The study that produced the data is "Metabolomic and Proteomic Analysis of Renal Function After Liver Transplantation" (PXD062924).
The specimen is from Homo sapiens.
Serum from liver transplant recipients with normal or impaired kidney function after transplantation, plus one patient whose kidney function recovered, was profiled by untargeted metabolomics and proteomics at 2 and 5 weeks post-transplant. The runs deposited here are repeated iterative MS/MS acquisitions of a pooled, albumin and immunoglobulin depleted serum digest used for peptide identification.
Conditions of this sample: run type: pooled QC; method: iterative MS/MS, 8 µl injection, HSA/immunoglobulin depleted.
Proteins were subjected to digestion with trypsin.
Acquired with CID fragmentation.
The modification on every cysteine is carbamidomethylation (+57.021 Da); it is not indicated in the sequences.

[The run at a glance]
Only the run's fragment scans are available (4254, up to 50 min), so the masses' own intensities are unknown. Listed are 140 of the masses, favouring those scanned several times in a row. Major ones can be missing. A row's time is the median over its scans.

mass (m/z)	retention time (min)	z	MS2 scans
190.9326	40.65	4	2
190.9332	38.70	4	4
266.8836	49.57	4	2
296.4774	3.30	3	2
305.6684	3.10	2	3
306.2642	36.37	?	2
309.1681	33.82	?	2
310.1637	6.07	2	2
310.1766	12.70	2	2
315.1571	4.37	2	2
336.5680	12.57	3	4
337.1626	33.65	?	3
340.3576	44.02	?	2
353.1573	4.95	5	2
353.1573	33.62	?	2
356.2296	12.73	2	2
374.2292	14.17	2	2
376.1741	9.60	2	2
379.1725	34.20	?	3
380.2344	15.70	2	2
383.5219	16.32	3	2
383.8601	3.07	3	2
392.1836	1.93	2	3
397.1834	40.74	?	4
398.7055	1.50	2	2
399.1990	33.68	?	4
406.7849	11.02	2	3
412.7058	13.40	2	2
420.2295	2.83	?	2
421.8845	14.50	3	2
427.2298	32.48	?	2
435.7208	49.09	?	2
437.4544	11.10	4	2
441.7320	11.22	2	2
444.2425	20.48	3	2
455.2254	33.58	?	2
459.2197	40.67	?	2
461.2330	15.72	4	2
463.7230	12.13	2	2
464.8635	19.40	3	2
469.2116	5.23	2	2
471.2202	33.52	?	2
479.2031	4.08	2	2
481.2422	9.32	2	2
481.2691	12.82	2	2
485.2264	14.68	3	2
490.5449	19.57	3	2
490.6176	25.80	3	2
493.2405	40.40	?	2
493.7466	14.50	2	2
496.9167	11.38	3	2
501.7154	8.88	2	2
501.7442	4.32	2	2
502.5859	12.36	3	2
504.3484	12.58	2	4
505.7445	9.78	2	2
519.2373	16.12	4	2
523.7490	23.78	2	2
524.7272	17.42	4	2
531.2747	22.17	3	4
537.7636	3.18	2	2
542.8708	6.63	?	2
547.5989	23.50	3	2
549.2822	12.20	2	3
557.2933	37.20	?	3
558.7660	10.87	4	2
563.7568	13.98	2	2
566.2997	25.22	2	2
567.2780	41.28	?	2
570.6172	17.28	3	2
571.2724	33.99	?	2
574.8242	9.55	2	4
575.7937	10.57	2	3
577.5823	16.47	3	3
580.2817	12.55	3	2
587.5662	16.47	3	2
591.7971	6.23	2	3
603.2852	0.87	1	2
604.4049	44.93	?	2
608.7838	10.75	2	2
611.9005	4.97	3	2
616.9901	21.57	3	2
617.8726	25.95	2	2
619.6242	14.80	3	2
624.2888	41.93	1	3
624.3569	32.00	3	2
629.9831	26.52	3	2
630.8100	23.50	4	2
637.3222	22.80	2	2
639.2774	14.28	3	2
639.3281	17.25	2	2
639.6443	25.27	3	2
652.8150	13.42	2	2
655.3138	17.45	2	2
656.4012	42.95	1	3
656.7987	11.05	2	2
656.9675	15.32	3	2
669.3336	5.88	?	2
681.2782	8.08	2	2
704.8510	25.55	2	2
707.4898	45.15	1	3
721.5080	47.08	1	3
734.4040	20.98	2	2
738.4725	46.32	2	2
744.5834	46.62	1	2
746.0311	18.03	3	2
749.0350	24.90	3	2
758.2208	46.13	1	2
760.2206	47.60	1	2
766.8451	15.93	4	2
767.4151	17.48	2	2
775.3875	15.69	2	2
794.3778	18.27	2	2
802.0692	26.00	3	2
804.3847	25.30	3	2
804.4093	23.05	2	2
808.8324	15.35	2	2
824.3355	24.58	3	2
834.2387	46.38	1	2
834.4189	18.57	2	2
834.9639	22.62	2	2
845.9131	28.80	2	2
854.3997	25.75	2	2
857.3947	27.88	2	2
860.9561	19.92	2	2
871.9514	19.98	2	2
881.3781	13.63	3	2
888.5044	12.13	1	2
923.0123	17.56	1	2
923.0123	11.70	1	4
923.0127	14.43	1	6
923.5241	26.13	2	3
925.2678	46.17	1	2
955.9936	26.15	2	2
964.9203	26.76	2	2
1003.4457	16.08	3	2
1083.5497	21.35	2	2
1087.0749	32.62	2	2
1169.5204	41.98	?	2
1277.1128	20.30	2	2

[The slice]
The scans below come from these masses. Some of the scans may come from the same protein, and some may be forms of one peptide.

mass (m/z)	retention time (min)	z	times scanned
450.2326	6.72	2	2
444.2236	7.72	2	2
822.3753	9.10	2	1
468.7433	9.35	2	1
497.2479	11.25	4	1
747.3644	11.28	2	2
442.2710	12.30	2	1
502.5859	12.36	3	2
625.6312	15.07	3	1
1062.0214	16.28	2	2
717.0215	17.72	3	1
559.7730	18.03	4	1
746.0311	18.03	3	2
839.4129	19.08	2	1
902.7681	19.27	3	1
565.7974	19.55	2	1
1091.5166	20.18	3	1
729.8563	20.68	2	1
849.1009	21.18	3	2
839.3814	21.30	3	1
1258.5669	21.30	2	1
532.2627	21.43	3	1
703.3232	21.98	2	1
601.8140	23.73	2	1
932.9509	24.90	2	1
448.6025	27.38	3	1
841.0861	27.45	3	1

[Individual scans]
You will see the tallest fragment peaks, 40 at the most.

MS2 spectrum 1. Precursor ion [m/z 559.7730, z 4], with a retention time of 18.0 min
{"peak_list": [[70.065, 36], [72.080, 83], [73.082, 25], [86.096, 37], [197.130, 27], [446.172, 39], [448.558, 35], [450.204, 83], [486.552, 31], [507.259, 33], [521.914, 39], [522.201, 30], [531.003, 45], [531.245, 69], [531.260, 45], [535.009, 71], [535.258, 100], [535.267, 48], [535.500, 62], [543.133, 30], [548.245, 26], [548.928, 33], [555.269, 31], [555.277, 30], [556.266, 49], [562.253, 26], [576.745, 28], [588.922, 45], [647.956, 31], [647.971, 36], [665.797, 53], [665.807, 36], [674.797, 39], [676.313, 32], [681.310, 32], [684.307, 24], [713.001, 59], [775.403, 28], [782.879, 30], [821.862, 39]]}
Matched peaks: no ion series assigned
Top hit: unidentified

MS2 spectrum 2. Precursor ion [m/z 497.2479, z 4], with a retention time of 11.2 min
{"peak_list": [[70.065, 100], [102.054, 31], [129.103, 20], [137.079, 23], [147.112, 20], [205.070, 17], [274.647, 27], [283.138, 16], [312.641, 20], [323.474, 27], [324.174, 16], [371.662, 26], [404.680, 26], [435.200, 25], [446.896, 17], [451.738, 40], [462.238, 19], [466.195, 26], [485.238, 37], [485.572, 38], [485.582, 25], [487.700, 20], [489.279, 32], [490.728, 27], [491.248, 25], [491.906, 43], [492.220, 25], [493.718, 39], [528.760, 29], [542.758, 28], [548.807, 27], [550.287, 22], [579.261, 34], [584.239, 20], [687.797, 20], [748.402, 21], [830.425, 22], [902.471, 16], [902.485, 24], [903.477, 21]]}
Matched peaks:
  147.11 y1
  748.40 y6
  902.47 y8
  451.74 y8^2
  542.76 b10^2
  129.10 y1-18
  371.66 b7-18^2
  283.14 internal-PGQ
  70.07 immonium P
  102.05 immonium E
Top hit: SGQSEDRQPVPGQQMTLK
Confidence in the match: possible

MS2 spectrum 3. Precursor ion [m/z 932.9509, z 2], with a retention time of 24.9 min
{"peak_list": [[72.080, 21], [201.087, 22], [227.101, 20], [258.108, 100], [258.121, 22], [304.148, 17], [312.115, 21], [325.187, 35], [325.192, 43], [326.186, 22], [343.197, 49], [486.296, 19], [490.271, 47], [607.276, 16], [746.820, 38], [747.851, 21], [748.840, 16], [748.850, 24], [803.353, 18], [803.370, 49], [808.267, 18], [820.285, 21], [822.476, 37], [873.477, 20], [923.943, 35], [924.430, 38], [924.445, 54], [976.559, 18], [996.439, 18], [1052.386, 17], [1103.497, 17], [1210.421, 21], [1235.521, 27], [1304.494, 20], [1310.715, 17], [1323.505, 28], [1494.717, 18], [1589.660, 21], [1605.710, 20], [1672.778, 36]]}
Matched peaks: no ion series assigned
Top hit: unknown

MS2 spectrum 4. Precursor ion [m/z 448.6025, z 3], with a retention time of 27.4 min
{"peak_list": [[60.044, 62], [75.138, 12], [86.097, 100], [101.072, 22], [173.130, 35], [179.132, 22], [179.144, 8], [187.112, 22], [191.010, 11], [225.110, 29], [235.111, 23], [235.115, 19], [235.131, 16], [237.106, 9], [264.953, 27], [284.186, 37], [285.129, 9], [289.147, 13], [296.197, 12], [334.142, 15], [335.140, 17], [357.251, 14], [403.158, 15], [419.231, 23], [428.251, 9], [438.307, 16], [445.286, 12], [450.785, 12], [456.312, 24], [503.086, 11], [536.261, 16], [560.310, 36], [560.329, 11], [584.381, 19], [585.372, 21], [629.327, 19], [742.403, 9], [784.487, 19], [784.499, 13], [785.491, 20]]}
Matched peaks:
  357.25 y3
  456.31 y4
  584.38 y5
  784.49 y7
  334.14 b3
  560.31 b5
  438.31 y4-18
  629.33 b6-18
  742.40 b7-18
  235.11 a2
  428.25 internal-SLQV
  445.29 internal-FALL
  60.04 immonium S
  86.10 immonium L/I
  101.07 immonium Q
Top hit: DFALLSLQVPLK
Confidence in the match: probable

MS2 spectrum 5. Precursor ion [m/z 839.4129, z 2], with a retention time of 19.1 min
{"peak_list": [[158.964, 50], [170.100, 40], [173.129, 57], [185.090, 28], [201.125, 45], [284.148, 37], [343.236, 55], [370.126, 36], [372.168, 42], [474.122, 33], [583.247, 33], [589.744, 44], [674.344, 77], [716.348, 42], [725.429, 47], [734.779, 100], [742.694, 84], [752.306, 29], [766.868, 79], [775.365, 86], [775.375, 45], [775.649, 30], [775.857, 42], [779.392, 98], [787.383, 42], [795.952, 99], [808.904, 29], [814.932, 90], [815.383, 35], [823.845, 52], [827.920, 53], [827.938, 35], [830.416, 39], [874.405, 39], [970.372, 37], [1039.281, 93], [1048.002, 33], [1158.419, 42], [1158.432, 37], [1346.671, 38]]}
Matched peaks: no ion series assigned
Top hit: no confident match

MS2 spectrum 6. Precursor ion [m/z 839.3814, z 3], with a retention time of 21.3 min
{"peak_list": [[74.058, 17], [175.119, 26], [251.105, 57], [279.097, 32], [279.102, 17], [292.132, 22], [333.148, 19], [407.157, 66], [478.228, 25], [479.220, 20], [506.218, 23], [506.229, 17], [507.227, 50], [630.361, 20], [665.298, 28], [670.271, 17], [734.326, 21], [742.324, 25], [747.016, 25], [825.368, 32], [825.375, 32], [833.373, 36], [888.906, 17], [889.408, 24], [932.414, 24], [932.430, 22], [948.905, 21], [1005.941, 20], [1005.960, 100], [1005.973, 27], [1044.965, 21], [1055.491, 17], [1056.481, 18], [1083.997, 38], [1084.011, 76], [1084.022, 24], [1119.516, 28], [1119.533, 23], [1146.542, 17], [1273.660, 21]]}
Matched peaks:
  175.12 y1
  888.91 y17^2
  932.43 y18^2
  1005.96 y19^2
  1055.49 y20^2
  1084.01 y21^2
  1119.52 y22^2
  279.10 b2
  407.16 b4
  506.23 b5
  251.11 a2
  478.23 a5
  833.37 parent-18^3
  889.41 y17^2 isotope
Top hit: DYAGVFSDAGLTFTSSSGQQTAQR, carrying a sodium ion in place of a proton (+21.982 Da) at an undetermined site
Confidence in the match: possible

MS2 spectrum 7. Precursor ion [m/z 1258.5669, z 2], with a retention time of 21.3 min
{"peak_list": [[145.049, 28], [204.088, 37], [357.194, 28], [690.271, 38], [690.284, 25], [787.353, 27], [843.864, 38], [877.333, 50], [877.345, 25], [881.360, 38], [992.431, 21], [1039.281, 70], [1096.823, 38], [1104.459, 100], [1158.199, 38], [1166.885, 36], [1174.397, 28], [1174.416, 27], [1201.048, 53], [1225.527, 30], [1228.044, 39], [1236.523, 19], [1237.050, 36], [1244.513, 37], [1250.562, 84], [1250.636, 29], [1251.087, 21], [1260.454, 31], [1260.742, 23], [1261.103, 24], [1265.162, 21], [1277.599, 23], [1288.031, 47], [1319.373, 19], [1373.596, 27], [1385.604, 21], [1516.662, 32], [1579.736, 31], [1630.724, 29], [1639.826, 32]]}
Matched peaks:
  1639.83 y16
  877.33 b8
  357.19 y3-17
Top hit: DYAGVFSDAGLTFTSSSGQQTAQR with a sodium ion in place of a proton (+21.982 Da) (unlocalised)
Confidence in the match: unlikely

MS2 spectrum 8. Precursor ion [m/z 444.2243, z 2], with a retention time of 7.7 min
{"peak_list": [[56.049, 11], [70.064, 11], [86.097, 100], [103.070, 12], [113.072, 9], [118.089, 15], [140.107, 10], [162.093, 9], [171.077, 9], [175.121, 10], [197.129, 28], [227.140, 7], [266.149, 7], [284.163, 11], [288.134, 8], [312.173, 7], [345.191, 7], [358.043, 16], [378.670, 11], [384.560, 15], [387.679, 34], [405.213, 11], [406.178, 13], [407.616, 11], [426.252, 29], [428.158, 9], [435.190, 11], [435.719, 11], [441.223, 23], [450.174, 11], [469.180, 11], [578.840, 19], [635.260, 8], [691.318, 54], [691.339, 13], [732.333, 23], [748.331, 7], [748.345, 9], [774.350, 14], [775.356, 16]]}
Matched peaks:
  175.12 y1
  312.17 y2
  441.22 y3
  691.32 y5
  748.33 y6
  140.11 b1
  197.13 b2
  284.16 b3
  266.15 b3-18
  86.10 immonium L/I
Top hit: (+26.02)-LGSYEHR
Confidence in the match: unlikely

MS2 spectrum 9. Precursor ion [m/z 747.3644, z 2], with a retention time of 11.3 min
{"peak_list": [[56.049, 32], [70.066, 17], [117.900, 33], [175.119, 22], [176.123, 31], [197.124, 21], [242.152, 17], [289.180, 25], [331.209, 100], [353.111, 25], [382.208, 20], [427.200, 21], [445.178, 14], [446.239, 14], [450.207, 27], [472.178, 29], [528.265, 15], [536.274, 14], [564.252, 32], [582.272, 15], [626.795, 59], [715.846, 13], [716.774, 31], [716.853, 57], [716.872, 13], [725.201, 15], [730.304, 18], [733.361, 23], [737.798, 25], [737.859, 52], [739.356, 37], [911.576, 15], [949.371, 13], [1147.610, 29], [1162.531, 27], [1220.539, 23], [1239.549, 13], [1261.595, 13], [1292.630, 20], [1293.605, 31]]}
Matched peaks: no ion series assigned
Top hit: no peptide assigned

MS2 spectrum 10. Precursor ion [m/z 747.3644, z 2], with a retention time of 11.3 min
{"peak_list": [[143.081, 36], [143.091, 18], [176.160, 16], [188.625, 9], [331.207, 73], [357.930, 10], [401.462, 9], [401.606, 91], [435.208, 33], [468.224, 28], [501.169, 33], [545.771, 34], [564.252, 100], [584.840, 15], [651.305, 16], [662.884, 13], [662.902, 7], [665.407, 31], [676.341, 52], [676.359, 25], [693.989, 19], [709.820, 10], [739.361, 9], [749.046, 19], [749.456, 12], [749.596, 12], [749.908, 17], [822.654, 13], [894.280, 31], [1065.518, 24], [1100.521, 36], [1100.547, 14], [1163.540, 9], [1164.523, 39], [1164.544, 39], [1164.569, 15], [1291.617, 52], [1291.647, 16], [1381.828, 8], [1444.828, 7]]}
Matched peaks: no ion series assigned
Top hit: no peptide assigned

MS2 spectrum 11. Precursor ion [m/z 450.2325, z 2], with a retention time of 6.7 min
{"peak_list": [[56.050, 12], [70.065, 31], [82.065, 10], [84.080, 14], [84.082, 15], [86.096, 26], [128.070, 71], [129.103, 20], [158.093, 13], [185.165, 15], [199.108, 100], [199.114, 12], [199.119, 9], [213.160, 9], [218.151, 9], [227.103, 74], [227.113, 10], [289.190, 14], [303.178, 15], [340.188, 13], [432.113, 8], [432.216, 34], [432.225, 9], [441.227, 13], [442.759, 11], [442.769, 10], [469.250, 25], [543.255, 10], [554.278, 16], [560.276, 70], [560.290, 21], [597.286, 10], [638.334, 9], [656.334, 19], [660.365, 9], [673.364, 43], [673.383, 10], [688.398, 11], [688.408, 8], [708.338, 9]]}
Matched peaks:
  303.18 y3
  432.22 y4
  560.28 y5
  673.36 y6
  227.10 b2
  340.19 b3
  597.29 b5
  158.09 y1-17
  543.26 y5-17
  656.33 y6-17
  70.07 a1
  199.11 a2
  441.23 parent-18^2
  86.10 immonium L/I
Top hit: (+26.02)-AELQEGAR
Confidence in the match: probable

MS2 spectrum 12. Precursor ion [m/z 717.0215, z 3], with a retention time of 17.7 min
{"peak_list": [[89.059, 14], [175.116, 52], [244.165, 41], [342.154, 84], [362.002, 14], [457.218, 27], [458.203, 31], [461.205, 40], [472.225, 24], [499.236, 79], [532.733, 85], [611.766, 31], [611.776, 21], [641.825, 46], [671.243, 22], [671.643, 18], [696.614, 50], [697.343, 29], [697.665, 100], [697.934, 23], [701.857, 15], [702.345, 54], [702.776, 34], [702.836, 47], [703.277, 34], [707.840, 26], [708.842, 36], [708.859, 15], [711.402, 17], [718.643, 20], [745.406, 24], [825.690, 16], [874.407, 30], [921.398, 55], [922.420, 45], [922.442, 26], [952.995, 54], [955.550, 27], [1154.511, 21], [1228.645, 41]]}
Matched peaks:
  175.12 y1
  921.40 y8
  461.21 y8^2
  702.84 y12^2
  745.41 b6
  955.55 b8
  1228.65 b10
  458.20 b4-18
Top hit: (+26.02)-YGQTIRPICLPCTEGTTR
Confidence in the match: unlikely

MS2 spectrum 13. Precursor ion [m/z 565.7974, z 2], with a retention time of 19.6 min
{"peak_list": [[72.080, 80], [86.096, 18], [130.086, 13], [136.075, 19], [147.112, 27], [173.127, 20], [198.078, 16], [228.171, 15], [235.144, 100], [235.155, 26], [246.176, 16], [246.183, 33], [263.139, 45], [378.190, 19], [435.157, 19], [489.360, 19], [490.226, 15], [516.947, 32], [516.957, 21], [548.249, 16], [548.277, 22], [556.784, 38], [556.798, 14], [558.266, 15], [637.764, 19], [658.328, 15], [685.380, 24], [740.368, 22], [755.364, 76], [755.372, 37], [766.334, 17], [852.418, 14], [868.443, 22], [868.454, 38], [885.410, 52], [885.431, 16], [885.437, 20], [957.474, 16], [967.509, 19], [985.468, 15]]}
Matched peaks:
  147.11 y1
  246.18 y2
  658.33 y5
  755.37 y6
  378.19 y6^2
  868.45 y7
  967.51 y8
  263.14 b2
  885.41 b7
  130.09 y1-17
  228.17 y2-18
  235.14 a2
  556.80 parent-18^2
  72.08 immonium V
  86.10 immonium L/I
  136.08 immonium Y
Top hit: YVLPNFEVK, carrying a sodium ion in place of a proton (+21.982 Da) at an undetermined site
Confidence in the match: probable

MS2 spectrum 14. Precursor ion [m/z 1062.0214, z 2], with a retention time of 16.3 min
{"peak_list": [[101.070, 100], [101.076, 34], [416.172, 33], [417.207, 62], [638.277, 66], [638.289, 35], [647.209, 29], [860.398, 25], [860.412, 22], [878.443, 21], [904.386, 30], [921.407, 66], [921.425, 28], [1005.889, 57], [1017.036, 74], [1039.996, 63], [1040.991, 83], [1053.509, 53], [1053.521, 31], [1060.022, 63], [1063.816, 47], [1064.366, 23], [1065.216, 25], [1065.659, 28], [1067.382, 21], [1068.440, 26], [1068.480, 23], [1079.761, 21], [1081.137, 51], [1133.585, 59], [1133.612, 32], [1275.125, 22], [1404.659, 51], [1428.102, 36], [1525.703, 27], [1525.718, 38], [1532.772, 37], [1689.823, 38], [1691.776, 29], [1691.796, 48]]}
Matched peaks:
  921.41 y8
  1404.66 y12
  1689.82 b14
  417.21 y4-17
  904.39 y8-17
  1053.51 parent-17^2
  101.07 immonium Q
Top hit: YGQTIRPICLPCTEGTTR
Confidence in the match: possible

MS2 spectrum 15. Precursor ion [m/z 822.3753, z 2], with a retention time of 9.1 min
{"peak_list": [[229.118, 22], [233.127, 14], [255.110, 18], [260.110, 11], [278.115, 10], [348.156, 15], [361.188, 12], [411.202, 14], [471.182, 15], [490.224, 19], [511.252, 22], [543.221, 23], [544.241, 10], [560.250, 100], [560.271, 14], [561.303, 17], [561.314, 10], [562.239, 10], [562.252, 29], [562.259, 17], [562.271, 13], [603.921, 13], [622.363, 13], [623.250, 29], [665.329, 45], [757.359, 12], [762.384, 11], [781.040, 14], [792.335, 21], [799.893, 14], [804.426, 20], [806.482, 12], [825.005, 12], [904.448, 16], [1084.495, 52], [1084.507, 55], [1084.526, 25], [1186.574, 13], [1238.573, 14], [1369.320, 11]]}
Matched peaks:
  278.12 y2
  560.25 y5
  1084.51 b10
  1238.57 b12
  543.22 y5-17
  255.11 b3-18
  471.18 b5-18
Top hit: SGQSEDRQPVPGQQM
Confidence in the match: possible

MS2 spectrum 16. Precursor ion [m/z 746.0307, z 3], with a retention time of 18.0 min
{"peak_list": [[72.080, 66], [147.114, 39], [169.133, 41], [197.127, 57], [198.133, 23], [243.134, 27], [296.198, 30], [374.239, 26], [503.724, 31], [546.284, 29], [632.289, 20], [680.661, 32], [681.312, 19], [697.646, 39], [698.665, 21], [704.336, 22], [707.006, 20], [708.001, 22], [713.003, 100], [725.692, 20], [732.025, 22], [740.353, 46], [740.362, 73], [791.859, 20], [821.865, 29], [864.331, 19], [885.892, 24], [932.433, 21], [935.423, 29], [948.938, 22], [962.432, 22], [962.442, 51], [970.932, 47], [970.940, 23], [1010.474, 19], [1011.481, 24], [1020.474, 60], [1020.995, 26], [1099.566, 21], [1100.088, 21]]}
Matched peaks:
  147.11 y1
  374.24 y4
  546.28 y6
  821.87 y16^2
  885.89 y17^2
  935.42 y18^2
  970.94 y19^2
  1020.47 y20^2
  713.00 y21^3
  197.13 b2
  296.20 b3
  962.43 y19-17^2
  1011.48 y20-18^2
  169.13 a2
  740.35 parent-17^3
  72.08 immonium V
Top hit: VPVAVQGEDTVQSLTQGDGVAK with a calcium ion in place of two protons (+37.947 Da); the site is not settled
Confidence in the match: possible

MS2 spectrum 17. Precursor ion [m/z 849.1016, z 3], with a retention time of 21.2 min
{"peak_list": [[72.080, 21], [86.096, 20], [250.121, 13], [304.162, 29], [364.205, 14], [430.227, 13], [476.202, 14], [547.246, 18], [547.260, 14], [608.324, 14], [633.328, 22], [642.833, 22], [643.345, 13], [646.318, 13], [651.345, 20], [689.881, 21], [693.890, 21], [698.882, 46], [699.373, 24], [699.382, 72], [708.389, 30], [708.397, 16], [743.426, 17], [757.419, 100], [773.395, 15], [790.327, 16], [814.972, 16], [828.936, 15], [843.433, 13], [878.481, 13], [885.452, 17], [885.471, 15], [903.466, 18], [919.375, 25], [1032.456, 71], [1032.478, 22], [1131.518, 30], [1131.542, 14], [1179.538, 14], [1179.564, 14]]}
Matched peaks:
  304.16 y2
  476.20 y4
  547.25 y5
  790.33 y7
  919.38 y8
  1032.46 y9
  1131.52 y10
  773.40 y14^2
  903.47 b8
  651.35 b12^2
  757.42 b14^2
  878.48 b16^2
  885.45 b8-18
  698.88 b13-18^2
  843.43 parent-17^3
  72.08 immonium V
  86.10 immonium L/I
  699.38 b13-18^2 isotope
Top hit: SLDHHIVTPLTSLVIENEAGDER
Confidence in the match: probable

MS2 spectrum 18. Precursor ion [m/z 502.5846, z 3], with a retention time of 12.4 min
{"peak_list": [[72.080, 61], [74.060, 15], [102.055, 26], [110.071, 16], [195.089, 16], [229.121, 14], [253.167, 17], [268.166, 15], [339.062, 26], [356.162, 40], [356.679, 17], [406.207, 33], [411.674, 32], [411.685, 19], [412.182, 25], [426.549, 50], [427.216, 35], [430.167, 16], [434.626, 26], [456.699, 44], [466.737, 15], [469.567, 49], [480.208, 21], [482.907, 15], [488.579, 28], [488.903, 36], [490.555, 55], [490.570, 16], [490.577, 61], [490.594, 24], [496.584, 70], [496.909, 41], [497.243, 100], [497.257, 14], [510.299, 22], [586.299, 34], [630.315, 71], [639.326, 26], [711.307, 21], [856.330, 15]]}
Matched peaks: no ion series assigned
Top hit: no peptide assigned

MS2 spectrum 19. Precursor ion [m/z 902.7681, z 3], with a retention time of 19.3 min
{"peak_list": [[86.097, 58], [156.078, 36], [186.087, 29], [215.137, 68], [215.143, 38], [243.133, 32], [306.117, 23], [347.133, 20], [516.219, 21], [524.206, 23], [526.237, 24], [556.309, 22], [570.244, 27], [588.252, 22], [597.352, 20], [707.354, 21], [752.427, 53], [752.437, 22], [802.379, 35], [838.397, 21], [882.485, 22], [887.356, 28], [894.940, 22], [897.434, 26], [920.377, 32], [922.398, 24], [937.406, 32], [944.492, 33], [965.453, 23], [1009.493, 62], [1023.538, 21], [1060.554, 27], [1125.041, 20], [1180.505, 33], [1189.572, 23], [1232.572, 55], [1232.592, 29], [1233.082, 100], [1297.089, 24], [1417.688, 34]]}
Matched peaks:
  156.08 y1
  556.31 y5
  752.43 y7
  1023.54 y10
  1009.49 y19^2
  1232.59 y23^2
  1297.09 y24^2
  243.13 b2
  588.25 b5
  1232.57 b11
  570.24 b5-18
  215.14 a2
  86.10 immonium L/I
Top hit: LESEETMVLEAHDAQGDVPVTVTVH
Confidence in the match: probable

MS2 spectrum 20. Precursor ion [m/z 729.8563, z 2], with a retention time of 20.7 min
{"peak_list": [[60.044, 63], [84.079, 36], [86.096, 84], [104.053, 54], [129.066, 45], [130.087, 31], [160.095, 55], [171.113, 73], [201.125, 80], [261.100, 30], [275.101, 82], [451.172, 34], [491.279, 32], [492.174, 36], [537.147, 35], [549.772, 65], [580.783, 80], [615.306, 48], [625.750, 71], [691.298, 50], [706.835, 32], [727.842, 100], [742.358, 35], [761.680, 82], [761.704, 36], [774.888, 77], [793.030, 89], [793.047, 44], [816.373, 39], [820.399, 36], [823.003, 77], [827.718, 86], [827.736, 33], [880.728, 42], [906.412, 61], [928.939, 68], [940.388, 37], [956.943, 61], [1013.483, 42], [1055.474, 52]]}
Matched peaks:
  491.28 y5
  171.11 b2
  451.17 b4
  1055.47 b9
  130.09 y1-17
  60.04 immonium S
  86.10 immonium L/I
Top hit: GLEEELQFSLGSK plus a sodium ion in place of a proton (+21.982 Da), site not determined
Confidence in the match: possible

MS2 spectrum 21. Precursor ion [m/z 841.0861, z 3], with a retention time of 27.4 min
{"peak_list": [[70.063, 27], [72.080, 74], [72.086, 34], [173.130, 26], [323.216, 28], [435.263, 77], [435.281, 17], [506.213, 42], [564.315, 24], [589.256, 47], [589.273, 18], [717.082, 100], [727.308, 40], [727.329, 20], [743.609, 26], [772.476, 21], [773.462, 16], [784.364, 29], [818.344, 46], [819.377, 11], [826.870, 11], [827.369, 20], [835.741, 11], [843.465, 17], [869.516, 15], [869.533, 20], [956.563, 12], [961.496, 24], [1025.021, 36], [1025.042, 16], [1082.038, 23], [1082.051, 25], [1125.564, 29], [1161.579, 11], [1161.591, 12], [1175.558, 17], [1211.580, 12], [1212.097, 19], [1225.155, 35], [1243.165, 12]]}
Matched peaks:
  772.48 y8
  869.52 y9
  435.26 y9^2
  956.56 y10
  1082.04 y22^2
  1125.56 y23^2
  1211.58 y25^2
  173.13 a2
  70.06 immonium P
  72.08 immonium V
Top hit: VTASDPLDTLGSEGALSPGGVASLLR + a calcium ion in place of two protons (+37.947 Da) (site open)
Confidence in the match: possible

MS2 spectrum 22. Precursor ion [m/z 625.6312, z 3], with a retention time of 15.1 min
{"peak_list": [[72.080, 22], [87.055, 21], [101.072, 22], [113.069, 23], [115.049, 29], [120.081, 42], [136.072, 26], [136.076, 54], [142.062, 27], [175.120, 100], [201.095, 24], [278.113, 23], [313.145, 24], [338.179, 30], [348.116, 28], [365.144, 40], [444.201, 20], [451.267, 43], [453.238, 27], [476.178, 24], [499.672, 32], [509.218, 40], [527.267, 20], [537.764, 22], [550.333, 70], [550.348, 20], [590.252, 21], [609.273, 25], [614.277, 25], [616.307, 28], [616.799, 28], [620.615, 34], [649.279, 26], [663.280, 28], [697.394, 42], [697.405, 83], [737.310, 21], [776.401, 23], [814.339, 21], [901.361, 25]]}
Matched peaks:
  175.12 y1
  338.18 y2
  451.27 y3
  550.33 y4
  697.41 y5
  527.27 y8^2
  278.11 b2
  365.14 b3
  348.12 b3-17
  476.18 b4-17
  72.08 immonium V
  87.06 immonium N
  101.07 immonium Q
  120.08 immonium F
  136.08 immonium Y
Top hit: YNSQNQSNNQFVLYR
Confidence in the match: confident

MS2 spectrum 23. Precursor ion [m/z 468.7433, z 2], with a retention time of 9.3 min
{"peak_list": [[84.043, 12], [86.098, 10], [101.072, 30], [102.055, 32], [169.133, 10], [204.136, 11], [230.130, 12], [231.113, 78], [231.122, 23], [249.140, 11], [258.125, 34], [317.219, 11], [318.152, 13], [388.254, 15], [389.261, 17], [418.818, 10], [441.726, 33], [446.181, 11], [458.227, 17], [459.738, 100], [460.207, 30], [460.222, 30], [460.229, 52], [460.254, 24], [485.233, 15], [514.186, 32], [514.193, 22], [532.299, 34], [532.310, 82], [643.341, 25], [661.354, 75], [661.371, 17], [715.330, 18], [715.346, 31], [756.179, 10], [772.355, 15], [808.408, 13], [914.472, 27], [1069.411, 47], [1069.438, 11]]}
Matched peaks:
  204.14 y2
  317.22 y3
  388.25 y4
  532.31 y6
  661.35 y7
  808.41 y8
  643.34 y7-18
  258.13 b2-18
  715.35 b7-18
  772.36 b8-18
  101.07 a1
  459.74 parent-18^2
  460.23 parent-17^2
  84.04 immonium E-18
  86.10 immonium L/I
  102.06 immonium E
Top hit: QFEGSALGK
Confidence in the match: confident

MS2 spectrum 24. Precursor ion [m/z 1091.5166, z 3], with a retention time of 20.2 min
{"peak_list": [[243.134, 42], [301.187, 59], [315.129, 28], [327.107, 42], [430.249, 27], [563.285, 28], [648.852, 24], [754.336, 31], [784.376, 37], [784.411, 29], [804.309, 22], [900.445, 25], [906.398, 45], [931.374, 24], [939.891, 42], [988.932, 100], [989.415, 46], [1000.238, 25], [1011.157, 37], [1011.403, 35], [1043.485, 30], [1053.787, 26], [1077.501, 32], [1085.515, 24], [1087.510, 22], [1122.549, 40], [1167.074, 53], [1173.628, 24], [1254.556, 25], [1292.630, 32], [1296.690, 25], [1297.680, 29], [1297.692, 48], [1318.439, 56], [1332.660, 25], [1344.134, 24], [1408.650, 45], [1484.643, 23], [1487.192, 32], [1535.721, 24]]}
Matched peaks:
  301.19 y3
  563.29 y5
  1296.69 y12
  648.85 y12^2
  784.41 y15^2
  1292.63 y24^2
  243.13 b2
  1254.56 b11
  988.93 b18^2
  430.25 y4-18
  1085.52 parent-18^3
  315.13 internal-DAQ
Top hit: LESEETMVLEAHDAQGDVPVTVTVHDFPGK and a sodium ion in place of a proton (+21.982 Da), position not fixed by the fragments
Confidence in the match: possible

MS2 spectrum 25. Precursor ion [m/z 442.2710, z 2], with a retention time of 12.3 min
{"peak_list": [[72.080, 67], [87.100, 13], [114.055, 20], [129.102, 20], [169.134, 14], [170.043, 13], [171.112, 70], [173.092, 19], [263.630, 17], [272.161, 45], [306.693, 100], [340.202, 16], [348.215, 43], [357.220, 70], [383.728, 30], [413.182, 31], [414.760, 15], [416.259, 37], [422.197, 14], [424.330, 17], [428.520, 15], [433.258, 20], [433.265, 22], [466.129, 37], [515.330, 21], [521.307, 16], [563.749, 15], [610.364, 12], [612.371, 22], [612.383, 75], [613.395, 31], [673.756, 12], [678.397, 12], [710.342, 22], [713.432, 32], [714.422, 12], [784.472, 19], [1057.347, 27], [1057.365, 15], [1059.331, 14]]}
Matched peaks:
  416.26 y3
  515.33 y4
  612.38 y5
  306.69 y5^2
  713.43 y6
  357.22 y6^2
  784.47 y7
  171.11 b2
  272.16 b3
  348.22 y6-18^2
  383.73 y7-18^2
  433.27 parent-18^2
  173.09 internal-AT
  72.08 immonium V
Top hit: VATPVQLR
Confidence in the match: confident

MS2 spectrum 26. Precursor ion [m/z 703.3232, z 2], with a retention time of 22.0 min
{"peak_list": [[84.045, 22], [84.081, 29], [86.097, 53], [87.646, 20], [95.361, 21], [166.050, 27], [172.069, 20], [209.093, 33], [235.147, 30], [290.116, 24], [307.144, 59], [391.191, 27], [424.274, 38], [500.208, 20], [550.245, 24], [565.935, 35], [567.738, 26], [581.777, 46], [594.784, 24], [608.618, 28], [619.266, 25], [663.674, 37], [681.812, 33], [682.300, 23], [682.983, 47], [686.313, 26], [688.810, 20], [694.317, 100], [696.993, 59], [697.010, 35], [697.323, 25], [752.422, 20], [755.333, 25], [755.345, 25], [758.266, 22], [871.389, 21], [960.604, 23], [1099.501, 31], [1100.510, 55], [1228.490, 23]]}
Matched peaks: no ion series assigned
Top hit: no confident match

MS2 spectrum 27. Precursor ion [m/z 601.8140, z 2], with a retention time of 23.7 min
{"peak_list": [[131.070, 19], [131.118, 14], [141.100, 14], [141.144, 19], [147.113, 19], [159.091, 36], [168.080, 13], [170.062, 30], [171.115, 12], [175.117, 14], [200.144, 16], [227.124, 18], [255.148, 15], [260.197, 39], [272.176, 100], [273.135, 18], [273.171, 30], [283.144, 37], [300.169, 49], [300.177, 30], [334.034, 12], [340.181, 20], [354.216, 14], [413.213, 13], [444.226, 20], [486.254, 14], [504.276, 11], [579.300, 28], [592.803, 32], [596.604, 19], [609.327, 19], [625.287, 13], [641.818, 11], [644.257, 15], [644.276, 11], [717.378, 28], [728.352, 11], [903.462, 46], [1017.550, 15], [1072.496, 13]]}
Matched peaks:
  147.11 y1
  260.20 y2
  504.28 y4
  717.38 y6
  903.46 y7
  300.17 b2
  486.25 b3
  272.18 a2
  592.80 parent-18^2
  159.09 immonium W
Top hit: WLWNVEDLK
Confidence in the match: confident

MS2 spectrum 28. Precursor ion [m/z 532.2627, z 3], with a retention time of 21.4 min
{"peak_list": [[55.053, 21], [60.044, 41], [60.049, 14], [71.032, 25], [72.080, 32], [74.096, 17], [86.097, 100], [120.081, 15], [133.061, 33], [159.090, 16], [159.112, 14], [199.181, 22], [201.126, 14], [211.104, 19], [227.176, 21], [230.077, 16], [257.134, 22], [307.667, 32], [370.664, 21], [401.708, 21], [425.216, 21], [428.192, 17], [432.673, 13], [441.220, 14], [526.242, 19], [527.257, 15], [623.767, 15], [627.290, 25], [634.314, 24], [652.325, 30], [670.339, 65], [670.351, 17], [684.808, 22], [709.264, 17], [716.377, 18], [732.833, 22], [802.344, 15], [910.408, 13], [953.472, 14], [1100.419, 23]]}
Matched peaks: no ion series assigned
Top hit: no reliable match

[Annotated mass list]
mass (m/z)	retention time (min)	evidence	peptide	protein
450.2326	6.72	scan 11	(+26.02)-AELQEGAR	APOA1
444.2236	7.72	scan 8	(+26.02)-LGSYEHR (only a guess)	ITIH2, if the peptide is right
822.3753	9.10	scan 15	SGQSEDRQPVPGQQM (uncertain)	C3, if the peptide is right
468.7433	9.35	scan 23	QFEGSALGK	APOA1
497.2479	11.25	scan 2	SGQSEDRQPVPGQQMTLK (uncertain)	C3, if the peptide is right
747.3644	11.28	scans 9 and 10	unknown	-
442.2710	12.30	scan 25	VATPVQLR	C4B (or a close relative)
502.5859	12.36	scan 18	unknown	-
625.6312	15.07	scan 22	YNSQNQSNNQFVLYR	KNG1
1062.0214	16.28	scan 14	YGQTIRPICLPCTEGTTR (uncertain)	CFB, if the peptide is right
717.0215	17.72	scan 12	(+26.02)-YGQTIRPICLPCTEGTTR (only a guess)	CFB, if the peptide is right
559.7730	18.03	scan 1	unknown	-
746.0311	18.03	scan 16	VPVAVQGEDTVQSLTQGDGVAK, carrying a calcium ion in place of two protons (+37.947 Da) at an undetermined site (only a guess)	C3, if the peptide is right
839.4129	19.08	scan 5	unknown	-
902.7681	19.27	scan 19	LESEETMVLEAHDAQGDVPVTVTVH	C3
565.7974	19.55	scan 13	YVLPNFEVK plus a sodium ion in place of a proton (+21.982 Da), site not determined	C4B (or a close relative)
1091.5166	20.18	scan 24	LESEETMVLEAHDAQGDVPVTVTVHDFPGK + a sodium ion in place of a proton (+21.982 Da) (site open) (only a guess)	C3, if the peptide is right
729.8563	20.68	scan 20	GLEEELQFSLGSK and a sodium ion in place of a proton (+21.982 Da), position not fixed by the fragments (only a guess)	C4B (or a close relative), if the peptide is right
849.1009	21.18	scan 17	SLDHHIVTPLTSLVIENEAGDER	ITIH2
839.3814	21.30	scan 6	DYAGVFSDAGLTFTSSSGQQTAQR with a sodium ion in place of a proton (+21.982 Da) (unlocalised) (only a guess)	C3, if the peptide is right
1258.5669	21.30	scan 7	DYAGVFSDAGLTFTSSSGQQTAQR plus a sodium ion in place of a proton (+21.982 Da), site not determined (only a guess)	C3, if the peptide is right
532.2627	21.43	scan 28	unknown	-
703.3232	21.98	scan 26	unknown	-
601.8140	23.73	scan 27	WLWNVEDLK	C3
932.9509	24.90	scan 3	unknown	-
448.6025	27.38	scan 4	DFALLSLQVPLK	C4B (or a close relative)
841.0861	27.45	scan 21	VTASDPLDTLGSEGALSPGGVASLLR, carrying a calcium ion in place of two protons (+37.947 Da) at an undetermined site (only a guess)	C4B (or a close relative), if the peptide is right

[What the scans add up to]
- Scans 4, 13 and 25: 3 peptides of Complement C4-B (C4B, P0C0L5). These scans cover residues 81-92, 236-244 and 821-828 of its 1744 residues. Each could also come from a close relative. Scans 20 and 21 may belong here too.
- Scans 11 and 23: 2 peptides of Apolipoprotein A-I (APOA1, P02647). These scans cover residues 56-64 and 148-155 of its 267 residues.
- Scans 19 and 27: 2 peptides of Complement C3 (C3, P01024). These scans cover residues 36-60 and 771-779 of its 1663 residues. Scans 2, 6, 7, 15, 16 and 24 may belong here too.